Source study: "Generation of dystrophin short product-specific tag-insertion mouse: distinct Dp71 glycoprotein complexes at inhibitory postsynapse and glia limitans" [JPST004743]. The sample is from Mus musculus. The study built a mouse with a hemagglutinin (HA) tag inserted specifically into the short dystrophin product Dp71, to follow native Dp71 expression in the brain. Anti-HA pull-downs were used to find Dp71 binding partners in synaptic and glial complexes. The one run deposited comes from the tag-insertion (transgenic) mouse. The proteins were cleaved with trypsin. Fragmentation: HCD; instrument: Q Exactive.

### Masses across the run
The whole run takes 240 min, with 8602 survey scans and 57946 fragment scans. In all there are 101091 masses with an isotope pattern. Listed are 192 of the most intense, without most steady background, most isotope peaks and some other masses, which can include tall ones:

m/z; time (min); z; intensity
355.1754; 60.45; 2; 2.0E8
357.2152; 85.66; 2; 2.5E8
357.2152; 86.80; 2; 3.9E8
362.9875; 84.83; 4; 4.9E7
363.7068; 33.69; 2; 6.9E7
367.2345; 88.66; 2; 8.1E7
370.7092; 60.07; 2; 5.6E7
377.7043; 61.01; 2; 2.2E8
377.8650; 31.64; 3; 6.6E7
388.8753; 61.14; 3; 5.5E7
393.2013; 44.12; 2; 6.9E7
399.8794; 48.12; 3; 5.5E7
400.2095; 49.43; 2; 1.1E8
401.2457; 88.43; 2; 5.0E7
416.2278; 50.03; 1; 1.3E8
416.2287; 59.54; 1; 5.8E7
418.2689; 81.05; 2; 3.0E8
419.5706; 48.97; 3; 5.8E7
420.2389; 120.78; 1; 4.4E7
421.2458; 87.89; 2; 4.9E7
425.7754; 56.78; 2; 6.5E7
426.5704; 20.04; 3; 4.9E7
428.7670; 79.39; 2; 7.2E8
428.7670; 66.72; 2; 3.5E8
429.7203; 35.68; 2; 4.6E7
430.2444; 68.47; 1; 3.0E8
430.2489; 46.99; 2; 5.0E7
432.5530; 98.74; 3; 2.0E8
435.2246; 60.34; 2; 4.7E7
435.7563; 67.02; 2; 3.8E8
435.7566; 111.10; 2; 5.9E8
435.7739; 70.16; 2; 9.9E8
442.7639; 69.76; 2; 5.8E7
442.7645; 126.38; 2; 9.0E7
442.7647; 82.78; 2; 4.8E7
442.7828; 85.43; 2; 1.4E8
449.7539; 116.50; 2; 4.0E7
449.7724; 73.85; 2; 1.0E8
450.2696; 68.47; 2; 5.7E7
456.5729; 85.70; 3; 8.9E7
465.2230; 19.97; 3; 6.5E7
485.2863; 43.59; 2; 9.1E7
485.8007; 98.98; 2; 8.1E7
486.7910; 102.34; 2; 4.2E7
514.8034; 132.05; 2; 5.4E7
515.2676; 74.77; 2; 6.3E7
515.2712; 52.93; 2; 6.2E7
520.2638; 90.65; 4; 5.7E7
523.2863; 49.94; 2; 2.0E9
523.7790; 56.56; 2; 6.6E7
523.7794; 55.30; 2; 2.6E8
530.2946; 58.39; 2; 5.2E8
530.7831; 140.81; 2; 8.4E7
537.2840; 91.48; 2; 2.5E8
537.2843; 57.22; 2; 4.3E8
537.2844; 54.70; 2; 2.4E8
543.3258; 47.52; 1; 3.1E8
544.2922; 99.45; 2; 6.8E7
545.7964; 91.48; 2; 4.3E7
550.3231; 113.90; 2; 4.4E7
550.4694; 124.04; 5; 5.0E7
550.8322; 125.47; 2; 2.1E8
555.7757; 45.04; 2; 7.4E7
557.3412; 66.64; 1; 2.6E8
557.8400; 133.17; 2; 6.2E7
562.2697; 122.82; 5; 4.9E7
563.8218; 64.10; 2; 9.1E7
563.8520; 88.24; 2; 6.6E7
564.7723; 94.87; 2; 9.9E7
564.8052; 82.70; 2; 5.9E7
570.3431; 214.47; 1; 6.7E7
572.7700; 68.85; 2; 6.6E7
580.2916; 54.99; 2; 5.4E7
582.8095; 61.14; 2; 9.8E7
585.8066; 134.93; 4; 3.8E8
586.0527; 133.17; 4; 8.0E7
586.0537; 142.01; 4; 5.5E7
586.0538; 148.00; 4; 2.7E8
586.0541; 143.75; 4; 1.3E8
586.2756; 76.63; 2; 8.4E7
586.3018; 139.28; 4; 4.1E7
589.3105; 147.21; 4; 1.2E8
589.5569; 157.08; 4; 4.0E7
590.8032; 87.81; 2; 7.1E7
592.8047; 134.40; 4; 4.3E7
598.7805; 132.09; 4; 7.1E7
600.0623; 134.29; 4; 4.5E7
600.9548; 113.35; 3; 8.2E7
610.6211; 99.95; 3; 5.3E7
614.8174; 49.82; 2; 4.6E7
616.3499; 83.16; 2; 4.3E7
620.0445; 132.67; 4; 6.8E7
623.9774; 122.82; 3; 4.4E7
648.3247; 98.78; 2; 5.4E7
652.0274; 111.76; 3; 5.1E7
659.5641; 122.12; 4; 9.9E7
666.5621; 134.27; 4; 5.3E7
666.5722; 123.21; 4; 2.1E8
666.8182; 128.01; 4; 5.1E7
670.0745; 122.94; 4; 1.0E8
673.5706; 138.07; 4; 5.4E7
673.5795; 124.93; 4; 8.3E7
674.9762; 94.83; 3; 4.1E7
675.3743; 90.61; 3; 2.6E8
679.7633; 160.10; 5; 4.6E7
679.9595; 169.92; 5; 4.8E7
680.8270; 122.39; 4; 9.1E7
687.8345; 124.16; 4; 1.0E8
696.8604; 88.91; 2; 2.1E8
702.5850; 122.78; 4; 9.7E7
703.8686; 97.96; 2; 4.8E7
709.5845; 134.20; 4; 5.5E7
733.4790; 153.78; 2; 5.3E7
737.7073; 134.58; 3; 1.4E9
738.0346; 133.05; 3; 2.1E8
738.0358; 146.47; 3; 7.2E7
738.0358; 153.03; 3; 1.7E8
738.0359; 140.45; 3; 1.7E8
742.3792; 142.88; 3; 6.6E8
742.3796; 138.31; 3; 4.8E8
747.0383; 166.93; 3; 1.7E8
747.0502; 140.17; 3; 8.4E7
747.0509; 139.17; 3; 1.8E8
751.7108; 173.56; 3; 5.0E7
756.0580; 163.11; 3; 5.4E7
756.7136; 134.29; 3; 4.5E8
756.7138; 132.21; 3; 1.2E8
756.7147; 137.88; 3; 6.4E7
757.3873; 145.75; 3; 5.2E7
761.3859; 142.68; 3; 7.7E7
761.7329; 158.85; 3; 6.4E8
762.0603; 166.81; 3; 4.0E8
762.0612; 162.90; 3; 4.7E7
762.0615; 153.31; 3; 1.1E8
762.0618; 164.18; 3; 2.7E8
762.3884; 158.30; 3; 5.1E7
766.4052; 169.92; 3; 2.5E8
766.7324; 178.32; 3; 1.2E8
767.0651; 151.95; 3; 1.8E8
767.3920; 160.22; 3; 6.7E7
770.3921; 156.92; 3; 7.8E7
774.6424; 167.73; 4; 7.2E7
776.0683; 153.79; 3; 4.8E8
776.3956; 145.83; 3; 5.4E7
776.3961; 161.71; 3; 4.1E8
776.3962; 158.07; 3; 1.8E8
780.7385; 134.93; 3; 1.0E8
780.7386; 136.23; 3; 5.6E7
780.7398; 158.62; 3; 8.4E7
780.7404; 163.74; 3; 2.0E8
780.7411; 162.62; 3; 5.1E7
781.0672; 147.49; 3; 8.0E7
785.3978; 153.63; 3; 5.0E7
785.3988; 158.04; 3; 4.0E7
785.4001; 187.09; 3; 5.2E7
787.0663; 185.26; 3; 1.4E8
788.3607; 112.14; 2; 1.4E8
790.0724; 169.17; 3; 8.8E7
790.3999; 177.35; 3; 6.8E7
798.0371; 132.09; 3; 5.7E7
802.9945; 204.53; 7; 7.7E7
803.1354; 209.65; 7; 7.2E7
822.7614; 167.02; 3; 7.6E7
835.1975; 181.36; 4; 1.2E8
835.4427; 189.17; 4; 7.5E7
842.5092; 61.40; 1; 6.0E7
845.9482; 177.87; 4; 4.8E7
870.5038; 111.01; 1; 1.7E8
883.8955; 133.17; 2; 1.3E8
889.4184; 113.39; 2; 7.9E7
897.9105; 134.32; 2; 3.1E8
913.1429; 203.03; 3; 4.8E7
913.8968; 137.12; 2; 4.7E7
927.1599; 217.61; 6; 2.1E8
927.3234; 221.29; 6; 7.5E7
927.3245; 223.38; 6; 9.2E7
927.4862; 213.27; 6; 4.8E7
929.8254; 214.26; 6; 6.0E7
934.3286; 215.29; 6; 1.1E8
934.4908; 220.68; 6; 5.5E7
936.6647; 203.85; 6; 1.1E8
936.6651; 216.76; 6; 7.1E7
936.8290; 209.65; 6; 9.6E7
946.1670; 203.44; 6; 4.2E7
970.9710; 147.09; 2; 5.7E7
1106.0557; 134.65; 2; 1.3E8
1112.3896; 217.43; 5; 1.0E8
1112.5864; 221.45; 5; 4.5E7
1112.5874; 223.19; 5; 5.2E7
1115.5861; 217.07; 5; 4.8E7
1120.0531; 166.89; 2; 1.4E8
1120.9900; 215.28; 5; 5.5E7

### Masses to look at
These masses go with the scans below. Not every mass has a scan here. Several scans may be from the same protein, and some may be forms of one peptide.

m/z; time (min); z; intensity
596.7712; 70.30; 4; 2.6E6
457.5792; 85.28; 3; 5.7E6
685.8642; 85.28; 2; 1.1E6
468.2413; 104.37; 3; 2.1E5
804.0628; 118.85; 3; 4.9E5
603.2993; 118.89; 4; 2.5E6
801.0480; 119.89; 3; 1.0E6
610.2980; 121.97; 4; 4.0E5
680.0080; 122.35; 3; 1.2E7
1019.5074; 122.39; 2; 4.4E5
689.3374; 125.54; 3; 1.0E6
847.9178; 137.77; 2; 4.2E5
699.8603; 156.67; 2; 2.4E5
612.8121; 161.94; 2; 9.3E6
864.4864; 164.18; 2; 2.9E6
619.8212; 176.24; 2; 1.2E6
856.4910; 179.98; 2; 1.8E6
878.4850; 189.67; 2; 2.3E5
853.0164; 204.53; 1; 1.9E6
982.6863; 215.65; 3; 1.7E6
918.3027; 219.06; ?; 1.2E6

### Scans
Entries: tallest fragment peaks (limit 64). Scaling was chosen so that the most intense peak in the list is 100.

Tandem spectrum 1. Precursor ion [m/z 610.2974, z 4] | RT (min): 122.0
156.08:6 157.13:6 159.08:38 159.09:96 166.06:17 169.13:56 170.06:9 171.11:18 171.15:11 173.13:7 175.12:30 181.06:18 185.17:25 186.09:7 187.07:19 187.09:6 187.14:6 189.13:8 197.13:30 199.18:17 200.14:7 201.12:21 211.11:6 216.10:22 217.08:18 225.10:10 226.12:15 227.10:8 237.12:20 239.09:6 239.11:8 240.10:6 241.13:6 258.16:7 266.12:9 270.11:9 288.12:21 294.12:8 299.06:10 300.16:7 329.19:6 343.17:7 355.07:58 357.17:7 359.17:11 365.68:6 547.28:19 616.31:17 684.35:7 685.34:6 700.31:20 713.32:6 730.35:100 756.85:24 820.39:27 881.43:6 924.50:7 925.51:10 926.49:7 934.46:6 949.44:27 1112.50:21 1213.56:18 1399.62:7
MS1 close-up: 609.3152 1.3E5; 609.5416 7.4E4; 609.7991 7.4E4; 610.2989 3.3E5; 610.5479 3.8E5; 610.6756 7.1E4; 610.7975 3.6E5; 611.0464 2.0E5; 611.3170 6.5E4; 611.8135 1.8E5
Peaks accounted for:
m/z 547.28: y4
m/z 820.39: y6
m/z 949.44: y7
m/z 1112.50: y8
m/z 1213.56: y9
m/z 1399.62: y11
m/z 700.31: y11^2
m/z 756.85: y12^2
m/z 616.31: b6
m/z 730.35: b7
m/z 365.68: b7^2
m/z 926.49: b9
m/z 187.09: y3-18^2
m/z 226.12: b5-18^2
m/z 713.32: b7-17
m/z 357.17: b7-17^2
m/z 216.10: a3
m/z 270.11: int. GET-18
m/z 288.12: int. GET
m/z 300.16: int. LGE
m/z 359.17: int. PFN
Call: AGS(fo)KPFNPVLGETYEC(cam)IREDK, 15% / (fo)-AGSKPFNPVLGETYEC(cam)IREDK, 15%
Source protein: Oxysterol-binding protein-related protein 6 (Osbpl6, Q8BXR9), if the peptide is right

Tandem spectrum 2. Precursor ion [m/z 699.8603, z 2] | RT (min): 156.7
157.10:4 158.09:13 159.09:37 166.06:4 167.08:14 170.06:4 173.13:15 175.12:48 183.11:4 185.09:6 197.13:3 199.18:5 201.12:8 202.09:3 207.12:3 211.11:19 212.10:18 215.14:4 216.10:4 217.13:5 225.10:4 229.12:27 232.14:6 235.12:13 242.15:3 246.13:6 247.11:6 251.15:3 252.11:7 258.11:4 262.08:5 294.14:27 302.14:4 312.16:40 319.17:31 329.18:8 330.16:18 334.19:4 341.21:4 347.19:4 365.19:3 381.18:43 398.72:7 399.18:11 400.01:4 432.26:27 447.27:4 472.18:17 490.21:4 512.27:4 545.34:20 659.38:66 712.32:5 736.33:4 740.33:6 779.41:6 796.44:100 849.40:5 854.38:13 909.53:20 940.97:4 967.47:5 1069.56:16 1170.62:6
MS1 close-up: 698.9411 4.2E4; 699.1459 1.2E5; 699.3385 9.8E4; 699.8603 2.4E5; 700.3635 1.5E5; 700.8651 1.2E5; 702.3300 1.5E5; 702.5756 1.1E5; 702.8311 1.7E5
Peaks accounted for:
m/z 175.12: y1
m/z 232.14: y2
m/z 319.17: y3
m/z 432.26: y4
m/z 545.34: y5
m/z 659.38: y6
m/z 796.44: y7
m/z 398.72: y7^2
m/z 909.53: y8
m/z 1069.56: y9
m/z 1170.62: y10
m/z 229.12: b2
m/z 330.16: b3
m/z 740.33: b6
m/z 854.38: b7
m/z 967.47: b8
m/z 158.09: y1-17
m/z 302.14: y3-17
m/z 779.41: y7-17
m/z 211.11: b2-18
m/z 312.16: b3-18
m/z 472.18: b4-18
m/z 201.12: a2
m/z 251.15: int. IH
m/z 252.11: int. HN
m/z 262.08: int. TC(cam)
m/z 365.19: int. IHN
Call: (fo)-VTTC(cam)IHNILSGR, 90%
Source protein: Oxysterol-binding protein-related protein 6 (Osbpl6, Q8BXR9)

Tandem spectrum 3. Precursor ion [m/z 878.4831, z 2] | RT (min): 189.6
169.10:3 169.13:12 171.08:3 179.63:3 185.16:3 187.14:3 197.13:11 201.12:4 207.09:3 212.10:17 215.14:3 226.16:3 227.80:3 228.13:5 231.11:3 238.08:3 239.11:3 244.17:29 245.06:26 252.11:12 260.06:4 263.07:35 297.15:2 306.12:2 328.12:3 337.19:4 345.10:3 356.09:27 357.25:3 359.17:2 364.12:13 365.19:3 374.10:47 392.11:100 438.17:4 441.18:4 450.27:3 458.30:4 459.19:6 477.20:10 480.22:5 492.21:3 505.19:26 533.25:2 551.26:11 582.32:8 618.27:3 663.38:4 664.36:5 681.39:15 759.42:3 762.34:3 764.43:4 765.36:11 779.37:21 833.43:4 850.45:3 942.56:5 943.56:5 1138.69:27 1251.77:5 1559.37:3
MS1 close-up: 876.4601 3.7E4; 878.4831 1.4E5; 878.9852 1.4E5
Peaks accounted for:
m/z 244.17: y2
m/z 357.25: y3
m/z 458.30: y4
m/z 942.56: y9
m/z 1138.69: y11
m/z 1251.77: y12
m/z 263.07: b2
m/z 392.11: b3
m/z 505.19: b4
m/z 618.27: b5
m/z 226.16: y2-18
m/z 245.06: b2-18
m/z 328.12: b3-64
m/z 374.10: b3-18
m/z 364.12: a3
m/z 477.20: a4
m/z 169.13: int. PV-28
m/z 187.14: int. TL-28
m/z 197.13: int. PV
m/z 201.12: int. VT
m/z 215.14: int. TL
m/z 228.13: int. LN
m/z 582.32: int. PVGTLN
Call: (fo)-SM(ox)EILPVGTLNVTLPK, 90%
Source protein: Oxysterol-binding protein-related protein 6 (Osbpl6, Q8BXR9)

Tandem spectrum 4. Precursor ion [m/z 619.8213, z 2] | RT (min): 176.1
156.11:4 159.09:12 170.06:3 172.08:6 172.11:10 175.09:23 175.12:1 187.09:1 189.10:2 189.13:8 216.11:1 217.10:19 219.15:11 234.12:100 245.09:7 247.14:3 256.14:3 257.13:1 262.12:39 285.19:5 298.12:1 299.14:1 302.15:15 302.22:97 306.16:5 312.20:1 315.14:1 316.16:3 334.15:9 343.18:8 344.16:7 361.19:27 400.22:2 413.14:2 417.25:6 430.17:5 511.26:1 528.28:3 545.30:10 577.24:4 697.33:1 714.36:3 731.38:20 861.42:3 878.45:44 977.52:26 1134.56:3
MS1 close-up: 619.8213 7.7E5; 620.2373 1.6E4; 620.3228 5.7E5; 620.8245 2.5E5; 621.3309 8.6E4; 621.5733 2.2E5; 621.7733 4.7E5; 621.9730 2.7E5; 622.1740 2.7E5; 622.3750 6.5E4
Peaks accounted for:
m/z 189.13: y1
m/z 302.22: y2
m/z 417.25: y3
m/z 545.30: y4
m/z 731.38: y5
m/z 878.45: y6
m/z 977.52: y7
m/z 262.12: b2
m/z 361.19: b3
m/z 172.11: y1-17
m/z 285.19: y2-17
m/z 400.22: y3-17
m/z 528.28: y4-17
m/z 714.36: y5-17
m/z 861.42: y6-17
m/z 245.09: b2-17
m/z 343.18: b3-18
m/z 344.16: b3-17
m/z 234.12: a2
m/z 219.15: int. FV-28
m/z 247.14: int. FV
m/z 306.16: int. FW-28
m/z 315.14: int. WQ
m/z 334.15: int. FW
m/z 430.17: int. WQD
m/z 577.24: int. FWQD
m/z 159.09: W immonium
Call: NFVFWQDIR(me), 90%
Source protein: Oxysterol-binding protein-related protein 6 (Osbpl6, Q8BXR9)

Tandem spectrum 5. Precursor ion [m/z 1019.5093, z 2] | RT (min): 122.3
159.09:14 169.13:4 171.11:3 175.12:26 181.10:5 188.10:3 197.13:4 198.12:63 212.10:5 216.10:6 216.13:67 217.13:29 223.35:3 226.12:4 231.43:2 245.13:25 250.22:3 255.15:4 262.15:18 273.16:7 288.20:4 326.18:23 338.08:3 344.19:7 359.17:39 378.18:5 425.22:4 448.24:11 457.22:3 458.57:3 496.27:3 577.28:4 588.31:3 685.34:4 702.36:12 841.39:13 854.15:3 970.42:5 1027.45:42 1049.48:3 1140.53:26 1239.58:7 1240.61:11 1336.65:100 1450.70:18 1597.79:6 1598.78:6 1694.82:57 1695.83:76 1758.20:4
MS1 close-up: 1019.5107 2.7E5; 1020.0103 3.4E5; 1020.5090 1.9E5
Peaks accounted for:
m/z 175.12: y1
m/z 288.20: y2
m/z 448.24: y3
m/z 577.28: y4
m/z 841.39: y6
m/z 970.42: y7
m/z 1027.45: y8
m/z 1140.53: y9
m/z 1239.58: y10
m/z 1336.65: y11
m/z 1450.70: y12
m/z 1597.79: y13
m/z 1694.82: y14
m/z 216.10: b3
m/z 344.19: b4
m/z 588.31: b6
m/z 702.36: b7
m/z 326.18: b4-18
m/z 685.34: b7-17
m/z 188.10: a3
m/z 169.13: int. PV-28
m/z 171.11: int. LG
m/z 197.13: int. PV
m/z 198.12: int. SK-18
m/z 212.10: int. NP
m/z 216.13: int. SK
m/z 217.13: int. PF-28
m/z 245.13: int. PF
m/z 255.15: int. GSK-18
m/z 273.16: int. GSK
m/z 359.17: int. PFN
m/z 496.27: int. PVLGE
m/z 1695.83: y14 M+1
Call: AGSKPFNPVLGETYEC(cam)IR, 99%
Source protein: Oxysterol-binding protein-related protein 6 (Osbpl6, Q8BXR9) (or a close relative)

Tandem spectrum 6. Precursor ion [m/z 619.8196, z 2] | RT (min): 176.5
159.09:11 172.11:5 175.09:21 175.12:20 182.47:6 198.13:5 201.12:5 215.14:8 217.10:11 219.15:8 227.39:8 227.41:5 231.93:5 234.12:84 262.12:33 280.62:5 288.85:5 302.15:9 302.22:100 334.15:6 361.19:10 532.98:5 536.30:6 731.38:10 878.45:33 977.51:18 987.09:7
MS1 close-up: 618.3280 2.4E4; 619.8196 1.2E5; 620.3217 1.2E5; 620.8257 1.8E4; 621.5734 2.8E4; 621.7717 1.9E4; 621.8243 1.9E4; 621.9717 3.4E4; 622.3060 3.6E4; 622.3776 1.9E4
The same precursor as scan 4 and at about the same time. The peaks in common include that scan's b2, b3, y2, y5, y6 and y7.
Peaks accounted for:
m/z 302.22: y2
m/z 731.38: y5
m/z 878.45: y6
m/z 977.51: y7
m/z 262.12: b2
m/z 361.19: b3
m/z 172.11: y1-17
m/z 234.12: a2
m/z 334.15: int. FW
m/z 159.09: W immonium
Call: NFVFWQDIR(me), 60% / NFVFWQD(me)IR, 15%
Source protein: Oxysterol-binding protein-related protein 6 (Osbpl6, Q8BXR9), if the peptide is right

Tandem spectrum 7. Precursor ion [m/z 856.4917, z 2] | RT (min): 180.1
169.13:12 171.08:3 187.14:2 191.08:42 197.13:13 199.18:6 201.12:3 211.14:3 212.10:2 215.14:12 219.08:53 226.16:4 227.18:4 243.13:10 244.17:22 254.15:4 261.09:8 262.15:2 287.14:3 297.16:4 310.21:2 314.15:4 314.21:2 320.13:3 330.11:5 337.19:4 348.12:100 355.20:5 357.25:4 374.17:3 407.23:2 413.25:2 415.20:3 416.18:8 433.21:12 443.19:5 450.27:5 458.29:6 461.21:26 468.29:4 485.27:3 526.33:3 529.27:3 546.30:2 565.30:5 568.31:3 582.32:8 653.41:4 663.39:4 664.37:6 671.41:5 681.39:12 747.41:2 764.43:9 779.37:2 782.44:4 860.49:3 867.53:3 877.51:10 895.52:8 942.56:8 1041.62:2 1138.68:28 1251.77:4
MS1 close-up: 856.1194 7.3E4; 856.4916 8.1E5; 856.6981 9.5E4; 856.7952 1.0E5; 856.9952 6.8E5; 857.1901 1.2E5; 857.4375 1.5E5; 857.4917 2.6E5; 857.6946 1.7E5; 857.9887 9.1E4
Compared with scan 3, this peptide measures about 43.98 Da lighter. Shared peaks include that scan's y2, y3, y4, y9, y11 and y12. Moved by the same mass: that scan's b2 to 219.08, b3 to 348.12, b4 to 461.21.
Peaks accounted for:
m/z 244.17: y2
m/z 357.25: y3
m/z 458.29: y4
m/z 671.41: y6
m/z 942.56: y9
m/z 1041.62: y10
m/z 1138.68: y11
m/z 1251.77: y12
m/z 219.08: b2
m/z 348.12: b3
m/z 461.21: b4
m/z 226.16: y2-18
m/z 867.53: y8-18
m/z 330.11: b3-18
m/z 443.19: b4-18
m/z 191.08: a2
m/z 320.13: a3
m/z 433.21: a4
m/z 169.13: int. PV-28
m/z 187.14: int. TL-28
m/z 197.13: int. PV
m/z 199.18: int. IL-28
m/z 201.12: int. VT
m/z 211.14: int. LP
m/z 215.14: int. TL
m/z 227.18: int. IL
m/z 243.13: int. EI
m/z 254.15: int. PVG
m/z 261.09: int. ME
m/z 310.21: int. LPV
m/z 314.21: int. VTL
m/z 355.20: int. PVGT
m/z 374.17: int. MEI
m/z 582.32: int. PVGTLN
Call: SMEILPVGTLNVTLPK, 99%
Source protein: Oxysterol-binding protein-related protein 6 (Osbpl6, Q8BXR9)

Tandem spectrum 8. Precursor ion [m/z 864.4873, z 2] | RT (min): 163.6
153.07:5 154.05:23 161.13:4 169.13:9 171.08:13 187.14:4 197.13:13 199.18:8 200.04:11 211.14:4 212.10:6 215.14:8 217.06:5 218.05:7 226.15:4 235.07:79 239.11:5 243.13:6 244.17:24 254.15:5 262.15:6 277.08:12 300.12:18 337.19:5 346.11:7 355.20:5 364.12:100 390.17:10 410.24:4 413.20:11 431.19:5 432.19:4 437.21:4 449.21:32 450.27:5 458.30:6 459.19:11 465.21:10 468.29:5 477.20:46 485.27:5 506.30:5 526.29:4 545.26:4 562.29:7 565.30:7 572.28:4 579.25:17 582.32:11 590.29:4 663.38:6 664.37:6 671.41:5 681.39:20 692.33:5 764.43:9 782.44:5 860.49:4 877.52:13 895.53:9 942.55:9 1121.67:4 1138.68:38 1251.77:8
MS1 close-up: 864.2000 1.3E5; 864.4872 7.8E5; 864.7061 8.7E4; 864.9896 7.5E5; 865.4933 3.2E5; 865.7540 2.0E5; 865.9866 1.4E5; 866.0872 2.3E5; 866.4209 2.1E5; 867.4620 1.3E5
Compared with scan 7, the neutral mass is about 15.99 Da heavier. The peaks in common include that scan's y2, y4, y6, y9, y11 and y12. Shifted by that mass: scan 7's b2 to 235.07, b3 to 364.12, b4 to 477.20.
Peaks accounted for:
m/z 244.17: y2
m/z 458.30: y4
m/z 671.41: y6
m/z 942.55: y9
m/z 1138.68: y11
m/z 1251.77: y12
m/z 235.07: b2
m/z 364.12: b3
m/z 477.20: b4
m/z 590.29: b5
m/z 226.15: y2-18
m/z 1121.67: y11-17
m/z 171.08: b2-64
m/z 217.06: b2-18
m/z 300.12: b3-64
m/z 346.11: b3-18
m/z 413.20: b4-64
m/z 459.19: b4-18
m/z 526.29: b5-64
m/z 572.28: b5-18
m/z 449.21: a4
m/z 562.29: a5
m/z 169.13: int. PV-28
m/z 187.14: int. TL-28
m/z 197.13: int. PV
m/z 211.14: int. LP
m/z 215.14: int. TL
m/z 243.13: int. EI
m/z 254.15: int. PVG
m/z 277.08: int. M(ox)E
m/z 355.20: int. PVGT
m/z 390.17: int. M(ox)EI
m/z 582.32: int. PVGTLN
Call: SM(ox)EILPVGTLNVTLPK, 99%
Source protein: Oxysterol-binding protein-related protein 6 (Osbpl6, Q8BXR9)

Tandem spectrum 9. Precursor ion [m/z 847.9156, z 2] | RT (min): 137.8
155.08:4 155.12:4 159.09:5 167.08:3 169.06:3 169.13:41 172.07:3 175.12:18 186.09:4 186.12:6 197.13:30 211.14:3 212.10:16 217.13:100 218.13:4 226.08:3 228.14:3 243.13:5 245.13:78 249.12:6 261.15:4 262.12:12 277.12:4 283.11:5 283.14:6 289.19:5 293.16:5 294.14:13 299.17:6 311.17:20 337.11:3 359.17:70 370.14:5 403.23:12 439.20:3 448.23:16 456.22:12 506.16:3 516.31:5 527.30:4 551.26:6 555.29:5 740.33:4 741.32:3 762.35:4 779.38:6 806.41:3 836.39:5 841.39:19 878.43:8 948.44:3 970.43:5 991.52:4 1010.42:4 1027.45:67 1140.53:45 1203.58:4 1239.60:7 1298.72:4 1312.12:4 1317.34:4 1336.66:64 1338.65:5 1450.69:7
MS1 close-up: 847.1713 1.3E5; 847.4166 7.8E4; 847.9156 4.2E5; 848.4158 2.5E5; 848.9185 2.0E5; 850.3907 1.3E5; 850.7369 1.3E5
Relative to scan 5, this peptide measures about 343.19 Da lighter. The peaks in common include that scan's y3, y6, y7, y8, y9, y10, y11 and y12. Moved by the same mass: that scan's b6 to 245.13 (b2 here), b7 to 359.17 (b3 here).
Peaks accounted for:
m/z 175.12: y1
m/z 448.23: y3
m/z 740.33: y5
m/z 841.39: y6
m/z 970.43: y7
m/z 1027.45: y8
m/z 1140.53: y9
m/z 1239.60: y10
m/z 1336.66: y11
m/z 1450.69: y12
m/z 245.13: b2
m/z 359.17: b3
m/z 456.22: b4
m/z 555.29: b5
m/z 1010.42: y8-17
m/z 439.20: b4-17
m/z 217.13: a2
m/z 169.13: int. PV-28
m/z 197.13: int. PV
m/z 212.10: int. NP
m/z 262.12: int. FN
m/z 311.17: int. NPV
Call: PFNPVLGETYEC(cam)IR, 99%
Source protein: Oxysterol-binding protein-related protein 6 (Osbpl6, Q8BXR9) (or a close relative)

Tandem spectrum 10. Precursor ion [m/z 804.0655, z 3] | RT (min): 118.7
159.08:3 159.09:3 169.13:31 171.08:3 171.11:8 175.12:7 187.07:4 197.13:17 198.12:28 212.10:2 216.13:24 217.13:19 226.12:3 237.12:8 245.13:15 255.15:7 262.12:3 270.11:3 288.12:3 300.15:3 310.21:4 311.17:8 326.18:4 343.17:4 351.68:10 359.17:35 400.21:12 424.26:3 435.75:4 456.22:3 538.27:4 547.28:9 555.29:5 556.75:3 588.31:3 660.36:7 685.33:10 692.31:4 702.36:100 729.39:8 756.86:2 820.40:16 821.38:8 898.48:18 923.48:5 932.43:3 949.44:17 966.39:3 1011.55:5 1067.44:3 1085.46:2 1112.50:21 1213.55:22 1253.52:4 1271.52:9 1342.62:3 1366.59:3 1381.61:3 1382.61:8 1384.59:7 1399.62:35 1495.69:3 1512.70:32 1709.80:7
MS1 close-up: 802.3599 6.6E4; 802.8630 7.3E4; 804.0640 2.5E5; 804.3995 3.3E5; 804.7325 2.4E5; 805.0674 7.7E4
Relative to scan 5, this peptide measures about 372.17 Da heavier. The peaks in common include scan 5's b6 and b7. Shifted by that mass: scan 5's y1 to 547.28 (y4 here), y2 to 660.36 (y5 here), y3 to 820.40 (y6 here), y4 to 949.44 (y7 here), y6 to 1213.55 (y9 here).
Peaks accounted for:
m/z 547.28: y4
m/z 660.36: y5
m/z 820.40: y6
m/z 949.44: y7
m/z 1112.50: y8
m/z 556.75: y8^2
m/z 1213.55: y9
m/z 1399.62: y11
m/z 1512.70: y12
m/z 756.86: y12^2
m/z 588.31: b6
m/z 702.36: b7
m/z 351.68: b7^2
m/z 400.21: b8^2
m/z 898.48: b9
m/z 1011.55: b10
m/z 932.43: b17^2
m/z 1381.61: y11-18
m/z 1382.61: y11-17
m/z 1495.69: y12-17
m/z 326.18: b4-18
m/z 685.33: b7-17
m/z 343.17: b7-17^2
m/z 159.08: int. GE-28
m/z 169.13: int. PV-28
m/z 171.11: int. LG
m/z 187.07: int. GE
m/z 197.13: int. PV
m/z 198.12: int. SK-18
m/z 212.10: int. NP
m/z 216.13: int. SK
m/z 217.13: int. PF-28
m/z 245.13: int. PF
m/z 270.11: int. GET-18
m/z 288.12: int. GET
m/z 300.15: int. LGE
m/z 310.21: int. PVL
m/z 311.17: int. NPV
m/z 359.17: int. PFN
m/z 424.26: int. NPVL
m/z 456.22: int. PFNP
m/z 555.29: int. PFNPV
Call: AGSKPFNPVLGETYEC(cam)IREDK, 99%
Source protein: Oxysterol-binding protein-related protein 6 (Osbpl6, Q8BXR9)

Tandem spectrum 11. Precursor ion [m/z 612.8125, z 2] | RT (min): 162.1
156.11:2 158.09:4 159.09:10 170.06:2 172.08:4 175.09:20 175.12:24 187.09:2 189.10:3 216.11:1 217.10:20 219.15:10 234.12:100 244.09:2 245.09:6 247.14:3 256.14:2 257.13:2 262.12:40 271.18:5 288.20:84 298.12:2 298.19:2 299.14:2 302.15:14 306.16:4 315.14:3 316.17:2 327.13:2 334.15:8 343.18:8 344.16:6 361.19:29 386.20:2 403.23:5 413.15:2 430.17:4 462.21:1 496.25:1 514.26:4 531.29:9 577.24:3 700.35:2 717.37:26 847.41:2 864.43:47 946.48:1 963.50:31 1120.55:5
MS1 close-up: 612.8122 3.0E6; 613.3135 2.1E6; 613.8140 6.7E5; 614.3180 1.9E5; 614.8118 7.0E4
Compared with scan 4, the neutral mass is about 14.02 Da lighter. Shared peaks include that scan's b2 and b3. Moved by the same mass: scan 4's y1 to 175.12, y2 to 288.20, y3 to 403.23, y4 to 531.29, y5 to 717.37.
Peaks accounted for:
m/z 175.12: y1
m/z 288.20: y2
m/z 403.23: y3
m/z 531.29: y4
m/z 717.37: y5
m/z 864.43: y6
m/z 963.50: y7
m/z 262.12: b2
m/z 361.19: b3
m/z 158.09: y1-17
m/z 271.18: y2-17
m/z 386.20: y3-17
m/z 514.26: y4-17
m/z 700.35: y5-17
m/z 847.41: y6-17
m/z 946.48: y7-17
m/z 245.09: b2-17
m/z 343.18: b3-18
m/z 344.16: b3-17
m/z 234.12: a2
m/z 219.15: int. FV-28
m/z 244.09: int. QD
m/z 247.14: int. FV
m/z 306.16: int. FW-28
m/z 315.14: int. WQ
m/z 334.15: int. FW
m/z 430.17: int. WQD
m/z 462.21: int. FWQ
m/z 577.24: int. FWQD
m/z 159.09: W immonium
Call: NFVFWQDIR, 99%
Source protein: Oxysterol-binding protein-related protein 6 (Osbpl6, Q8BXR9)

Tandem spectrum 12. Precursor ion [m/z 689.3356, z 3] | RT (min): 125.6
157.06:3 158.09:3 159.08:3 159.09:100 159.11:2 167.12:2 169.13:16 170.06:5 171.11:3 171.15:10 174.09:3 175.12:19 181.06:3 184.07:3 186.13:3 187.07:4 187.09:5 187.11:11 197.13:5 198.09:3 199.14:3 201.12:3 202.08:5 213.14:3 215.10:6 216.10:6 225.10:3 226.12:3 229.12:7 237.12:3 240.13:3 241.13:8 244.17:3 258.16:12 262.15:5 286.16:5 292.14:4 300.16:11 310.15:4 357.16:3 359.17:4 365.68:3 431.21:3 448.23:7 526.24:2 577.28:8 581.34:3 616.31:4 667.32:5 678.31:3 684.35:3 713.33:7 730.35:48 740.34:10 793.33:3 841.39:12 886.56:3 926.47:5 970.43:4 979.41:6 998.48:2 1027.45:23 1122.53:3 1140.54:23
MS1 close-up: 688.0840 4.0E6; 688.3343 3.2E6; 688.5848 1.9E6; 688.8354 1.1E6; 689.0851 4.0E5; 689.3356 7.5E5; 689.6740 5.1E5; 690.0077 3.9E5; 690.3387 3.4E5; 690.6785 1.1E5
Compared with scan 5, this peptide measures about 27.98 Da heavier. Recurring here: that scan's y1, y3, y4, y6, y7, y8 and y9. Shifted by that mass: that scan's b7 to 730.35.
Peaks accounted for:
m/z 175.12: y1
m/z 448.23: y3
m/z 577.28: y4
m/z 740.34: y5
m/z 841.39: y6
m/z 970.43: y7
m/z 1027.45: y8
m/z 1140.54: y9
m/z 157.06: b2
m/z 616.31: b6
m/z 730.35: b7
m/z 365.68: b7^2
m/z 926.47: b9
m/z 158.09: y1-17
m/z 431.21: y3-17
m/z 1122.53: y9-18
m/z 226.12: b5-18^2
m/z 713.33: b7-17
m/z 357.16: b7-17^2
m/z 216.10: a3
m/z 300.16: int. LGE
m/z 359.17: int. PFN
Call: (fo)-AGSKPFNPVLGETYEC(cam)IR, 70%
Source protein: Oxysterol-binding protein-related protein 6 (Osbpl6, Q8BXR9) (or a close relative), if the peptide is right

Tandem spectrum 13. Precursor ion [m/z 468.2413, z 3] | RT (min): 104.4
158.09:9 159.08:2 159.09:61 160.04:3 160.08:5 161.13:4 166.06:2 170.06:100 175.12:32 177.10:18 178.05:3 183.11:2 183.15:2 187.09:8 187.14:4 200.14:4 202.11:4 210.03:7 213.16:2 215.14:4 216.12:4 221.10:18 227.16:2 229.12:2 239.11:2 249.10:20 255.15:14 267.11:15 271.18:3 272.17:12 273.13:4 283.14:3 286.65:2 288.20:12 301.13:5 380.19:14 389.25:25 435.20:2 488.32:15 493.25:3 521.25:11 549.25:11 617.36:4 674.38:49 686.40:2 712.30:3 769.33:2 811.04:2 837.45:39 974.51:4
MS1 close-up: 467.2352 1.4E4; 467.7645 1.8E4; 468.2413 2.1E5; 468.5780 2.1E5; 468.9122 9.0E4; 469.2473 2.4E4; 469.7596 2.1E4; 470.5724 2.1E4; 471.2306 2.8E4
Peaks accounted for:
m/z 175.12: y1
m/z 288.20: y2
m/z 389.25: y3
m/z 488.32: y4
m/z 617.36: y5
m/z 674.38: y6
m/z 837.45: y7
m/z 974.51: y8
m/z 158.09: y1-17
m/z 271.18: y2-17
m/z 272.17: a2
m/z 187.14: int. TL-28
m/z 215.14: int. TL
m/z 229.12: int. EV
m/z 239.11: int. EH-28
m/z 249.10: int. EH-18
m/z 267.11: int. EH
m/z 273.13: int. HY-28
m/z 301.13: int. HY
m/z 380.19: int. IEH
m/z 159.09: W immonium
Call: WIEHYGEVTLR, 99%
Source protein: Oxysterol-binding protein-related protein 6 (Osbpl6, Q8BXR9)

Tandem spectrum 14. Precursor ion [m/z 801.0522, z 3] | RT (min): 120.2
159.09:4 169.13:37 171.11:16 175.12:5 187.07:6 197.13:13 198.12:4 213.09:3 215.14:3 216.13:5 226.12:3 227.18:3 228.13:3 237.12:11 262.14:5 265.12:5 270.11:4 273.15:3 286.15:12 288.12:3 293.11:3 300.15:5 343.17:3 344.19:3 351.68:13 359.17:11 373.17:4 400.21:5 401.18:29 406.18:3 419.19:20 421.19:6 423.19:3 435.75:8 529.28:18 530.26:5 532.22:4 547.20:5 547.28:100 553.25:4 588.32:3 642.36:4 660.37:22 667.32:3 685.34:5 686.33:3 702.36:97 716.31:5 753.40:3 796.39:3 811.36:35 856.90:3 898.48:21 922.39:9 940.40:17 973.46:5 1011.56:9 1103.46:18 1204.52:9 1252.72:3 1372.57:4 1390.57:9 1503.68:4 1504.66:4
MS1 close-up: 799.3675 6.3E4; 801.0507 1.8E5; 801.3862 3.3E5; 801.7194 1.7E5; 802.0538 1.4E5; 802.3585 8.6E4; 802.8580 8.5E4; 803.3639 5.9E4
Compared with scan 10, the neutral mass is about 9.04 Da lighter. Recurring here: that scan's b6, b7, b7^2, b8^2, b9, b10, y4 and y5. Moved by the same mass: scan 10's y6 to 811.36, y7 to 940.40, y8 to 1103.46, y9 to 1204.52, y11 to 1390.57.
Peaks accounted for:
m/z 262.14: y2
m/z 547.28: y4
m/z 660.37: y5
m/z 811.36: y6
m/z 406.18: y6^2
m/z 940.40: y7
m/z 1103.46: y8
m/z 1204.52: y9
m/z 1390.57: y11
m/z 1503.68: y12
m/z 344.19: b4
m/z 588.32: b6
m/z 702.36: b7
m/z 351.68: b7^2
m/z 400.21: b8^2
m/z 898.48: b9
m/z 1011.56: b10
m/z 373.17: y3-18
m/z 529.28: y4-18
m/z 530.26: y4-17
m/z 642.36: y5-18
m/z 922.39: y7-18
m/z 1372.57: y11-18
m/z 286.15: b6-17^2
m/z 685.34: b7-17
m/z 343.17: b7-17^2
m/z 169.13: int. PV-28
m/z 171.11: int. LG
m/z 187.07: int. GE
m/z 197.13: int. PV
m/z 198.12: int. SK-18
m/z 216.13: int. SK
m/z 237.12: int. TY-28
m/z 265.12: int. TY
m/z 270.11: int. GET-18
m/z 273.15: int. GSK
m/z 288.12: int. GET
m/z 293.11: int. YE
m/z 300.15: int. LGE
m/z 359.17: int. PFN
m/z 401.18: int. RED
m/z 421.19: int. C(triox)IR
Call: AGSKPFNPVLGETYEC(triox)IREDK, 90%
Source protein: Oxysterol-binding protein-related protein 6 (Osbpl6, Q8BXR9)

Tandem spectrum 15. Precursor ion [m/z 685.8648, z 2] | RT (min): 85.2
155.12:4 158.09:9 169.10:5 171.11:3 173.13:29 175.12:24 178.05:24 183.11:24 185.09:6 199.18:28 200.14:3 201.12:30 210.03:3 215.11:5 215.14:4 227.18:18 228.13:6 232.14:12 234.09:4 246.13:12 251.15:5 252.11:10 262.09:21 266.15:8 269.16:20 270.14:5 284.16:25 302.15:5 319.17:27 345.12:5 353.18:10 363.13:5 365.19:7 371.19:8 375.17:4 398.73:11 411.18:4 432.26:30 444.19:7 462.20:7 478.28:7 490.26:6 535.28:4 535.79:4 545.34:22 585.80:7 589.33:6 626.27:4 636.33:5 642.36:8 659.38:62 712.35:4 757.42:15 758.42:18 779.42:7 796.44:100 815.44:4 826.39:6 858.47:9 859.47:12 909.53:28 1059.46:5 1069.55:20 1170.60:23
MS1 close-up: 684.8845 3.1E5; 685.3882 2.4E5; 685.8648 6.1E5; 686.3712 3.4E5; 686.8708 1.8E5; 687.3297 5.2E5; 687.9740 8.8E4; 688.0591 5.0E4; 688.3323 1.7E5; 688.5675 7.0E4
Compared with scan 2, this peptide measures about 27.99 Da lighter. Shared peaks include that scan's y4, y5, y6, y7, y7^2, y8, y9 and y10. Shifted by that mass: scan 2's b2 to 201.12, b6 to 712.35, b7 to 826.39.
Peaks accounted for:
m/z 175.12: y1
m/z 232.14: y2
m/z 319.17: y3
m/z 432.26: y4
m/z 545.34: y5
m/z 659.38: y6
m/z 796.44: y7
m/z 398.73: y7^2
m/z 909.53: y8
m/z 1069.55: y9
m/z 535.28: y9^2
m/z 1170.60: y10
m/z 585.80: y10^2
m/z 636.33: y11^2
m/z 201.12: b2
m/z 462.20: b4
m/z 712.35: b6
m/z 826.39: b7
m/z 158.09: y1-17
m/z 215.11: y2-17
m/z 302.15: y3-17
m/z 642.36: y6-17
m/z 779.42: y7-17
m/z 183.11: b2-18
m/z 284.16: b3-18
m/z 444.19: b4-18
m/z 173.13: a2
m/z 199.18: int. IL-28
m/z 200.14: int. NI-28
m/z 227.18: int. IL
m/z 228.13: int. NI
m/z 234.09: int. TC(cam)-28
m/z 251.15: int. IH
m/z 252.11: int. HN
m/z 262.09: int. TC(cam)
m/z 345.12: int. TTC(cam)-18
m/z 363.13: int. TTC(cam)
m/z 365.19: int. IHN
m/z 375.17: int. TC(cam)I
m/z 411.18: int. C(cam)IH
m/z 478.28: int. IHNI
m/z 535.79: y9^2 M+1
Call: VTTC(cam)IHNILSGR, 99%
Source protein: Oxysterol-binding protein-related protein 6 (Osbpl6, Q8BXR9)

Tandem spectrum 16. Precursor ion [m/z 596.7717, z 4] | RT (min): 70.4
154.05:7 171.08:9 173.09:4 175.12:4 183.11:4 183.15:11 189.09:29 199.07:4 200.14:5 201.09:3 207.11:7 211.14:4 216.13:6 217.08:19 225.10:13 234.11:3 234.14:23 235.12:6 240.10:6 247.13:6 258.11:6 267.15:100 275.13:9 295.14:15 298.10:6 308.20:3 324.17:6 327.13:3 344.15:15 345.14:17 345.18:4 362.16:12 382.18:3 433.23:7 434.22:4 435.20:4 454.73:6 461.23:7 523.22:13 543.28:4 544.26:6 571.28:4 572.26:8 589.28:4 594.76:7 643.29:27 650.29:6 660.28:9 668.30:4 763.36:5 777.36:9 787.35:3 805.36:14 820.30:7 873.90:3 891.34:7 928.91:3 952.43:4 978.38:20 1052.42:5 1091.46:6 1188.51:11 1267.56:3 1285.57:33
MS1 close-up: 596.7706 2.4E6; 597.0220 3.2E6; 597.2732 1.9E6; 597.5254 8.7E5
Peaks accounted for:
m/z 234.14: y2
m/z 523.22: y4
m/z 660.28: y5
m/z 820.30: y6
m/z 891.34: y7
m/z 978.38: y8
m/z 1091.46: y9
m/z 1188.51: y10
m/z 594.76: y10^2
m/z 1285.57: y11
m/z 643.29: y11^2
m/z 668.30: y17^3
m/z 295.14: b2
m/z 382.18: b3
m/z 216.13: y2-18
m/z 345.18: y3-18
m/z 173.09: y3-18^2
m/z 1267.56: y11-18
m/z 928.91: y16-17^2
m/z 267.15: a2
m/z 183.15: int. PI-28
m/z 189.09: int. SE-28
m/z 199.07: int. SE-18
m/z 211.14: int. PI
m/z 217.08: int. SE
m/z 225.10: int. SH
m/z 235.12: int. HP
m/z 240.10: int. EQ-18
m/z 247.13: int. HH-28
m/z 258.11: int. EQ
m/z 275.13: int. HH
m/z 298.10: int. C(cam)H
m/z 308.20: int. PPI
m/z 324.17: int. VSH
m/z 327.13: int. SEQ-18
m/z 344.15: int. SHH-18
m/z 345.14: int. SEQ
m/z 362.16: int. SHH
m/z 461.23: int. VSHH
Call: FFSEQVSHHPPISAC(cam)HC(cam)ESK, 99%
Source protein: Oxysterol-binding protein-related protein 6 (Osbpl6, Q8BXR9)

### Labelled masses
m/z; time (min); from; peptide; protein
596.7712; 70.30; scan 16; FFSEQVSHHPPISAC(cam)HC(cam)ESK; Osbpl6
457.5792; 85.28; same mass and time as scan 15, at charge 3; VTTC(cam)IHNILSGR; Osbpl6
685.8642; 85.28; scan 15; VTTC(cam)IHNILSGR; Osbpl6
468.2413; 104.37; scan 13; WIEHYGEVTLR; Osbpl6
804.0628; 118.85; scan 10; AGSKPFNPVLGETYEC(cam)IREDK; Osbpl6
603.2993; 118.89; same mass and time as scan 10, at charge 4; AGSKPFNPVLGETYEC(cam)IREDK; Osbpl6
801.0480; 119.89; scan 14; AGSKPFNPVLGETYEC(triox)IREDK; Osbpl6
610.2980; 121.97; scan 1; AGS(fo)KPFNPVLGETYEC(cam)IREDK (only a guess); Osbpl6, if the peptide is right
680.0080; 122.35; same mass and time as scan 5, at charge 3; AGSKPFNPVLGETYEC(cam)IR; Osbpl6 (or a close relative)
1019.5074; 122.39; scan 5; AGSKPFNPVLGETYEC(cam)IR; Osbpl6 (or a close relative)
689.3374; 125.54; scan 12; (fo)-AGSKPFNPVLGETYEC(cam)IR (uncertain); Osbpl6 (or a close relative), if the peptide is right
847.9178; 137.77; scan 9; PFNPVLGETYEC(cam)IR; Osbpl6 (or a close relative)
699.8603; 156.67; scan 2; (fo)-VTTC(cam)IHNILSGR; Osbpl6
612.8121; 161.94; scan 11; NFVFWQDIR; Osbpl6
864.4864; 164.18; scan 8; SM(ox)EILPVGTLNVTLPK; Osbpl6
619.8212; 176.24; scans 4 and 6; NFVFWQDIR(me); Osbpl6
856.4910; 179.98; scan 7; SMEILPVGTLNVTLPK; Osbpl6
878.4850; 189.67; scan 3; (fo)-SM(ox)EILPVGTLNVTLPK; Osbpl6
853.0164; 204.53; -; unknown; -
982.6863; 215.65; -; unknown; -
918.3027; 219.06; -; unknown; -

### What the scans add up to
- Scans 2, 3, 4, 5, 7, 8, 9, 10, 11, 13, 14, 15 and 16: 8 peptides of Oxysterol-binding protein-related protein 6 (Osbpl6, Q8BXR9). These scans cover residues 668-688, 692-720, 729-744, 754-765 and 767-777 of its 959 residues. 2 of the peptides could also come from a close relative. Scans 1, 6 and 12 may belong here too.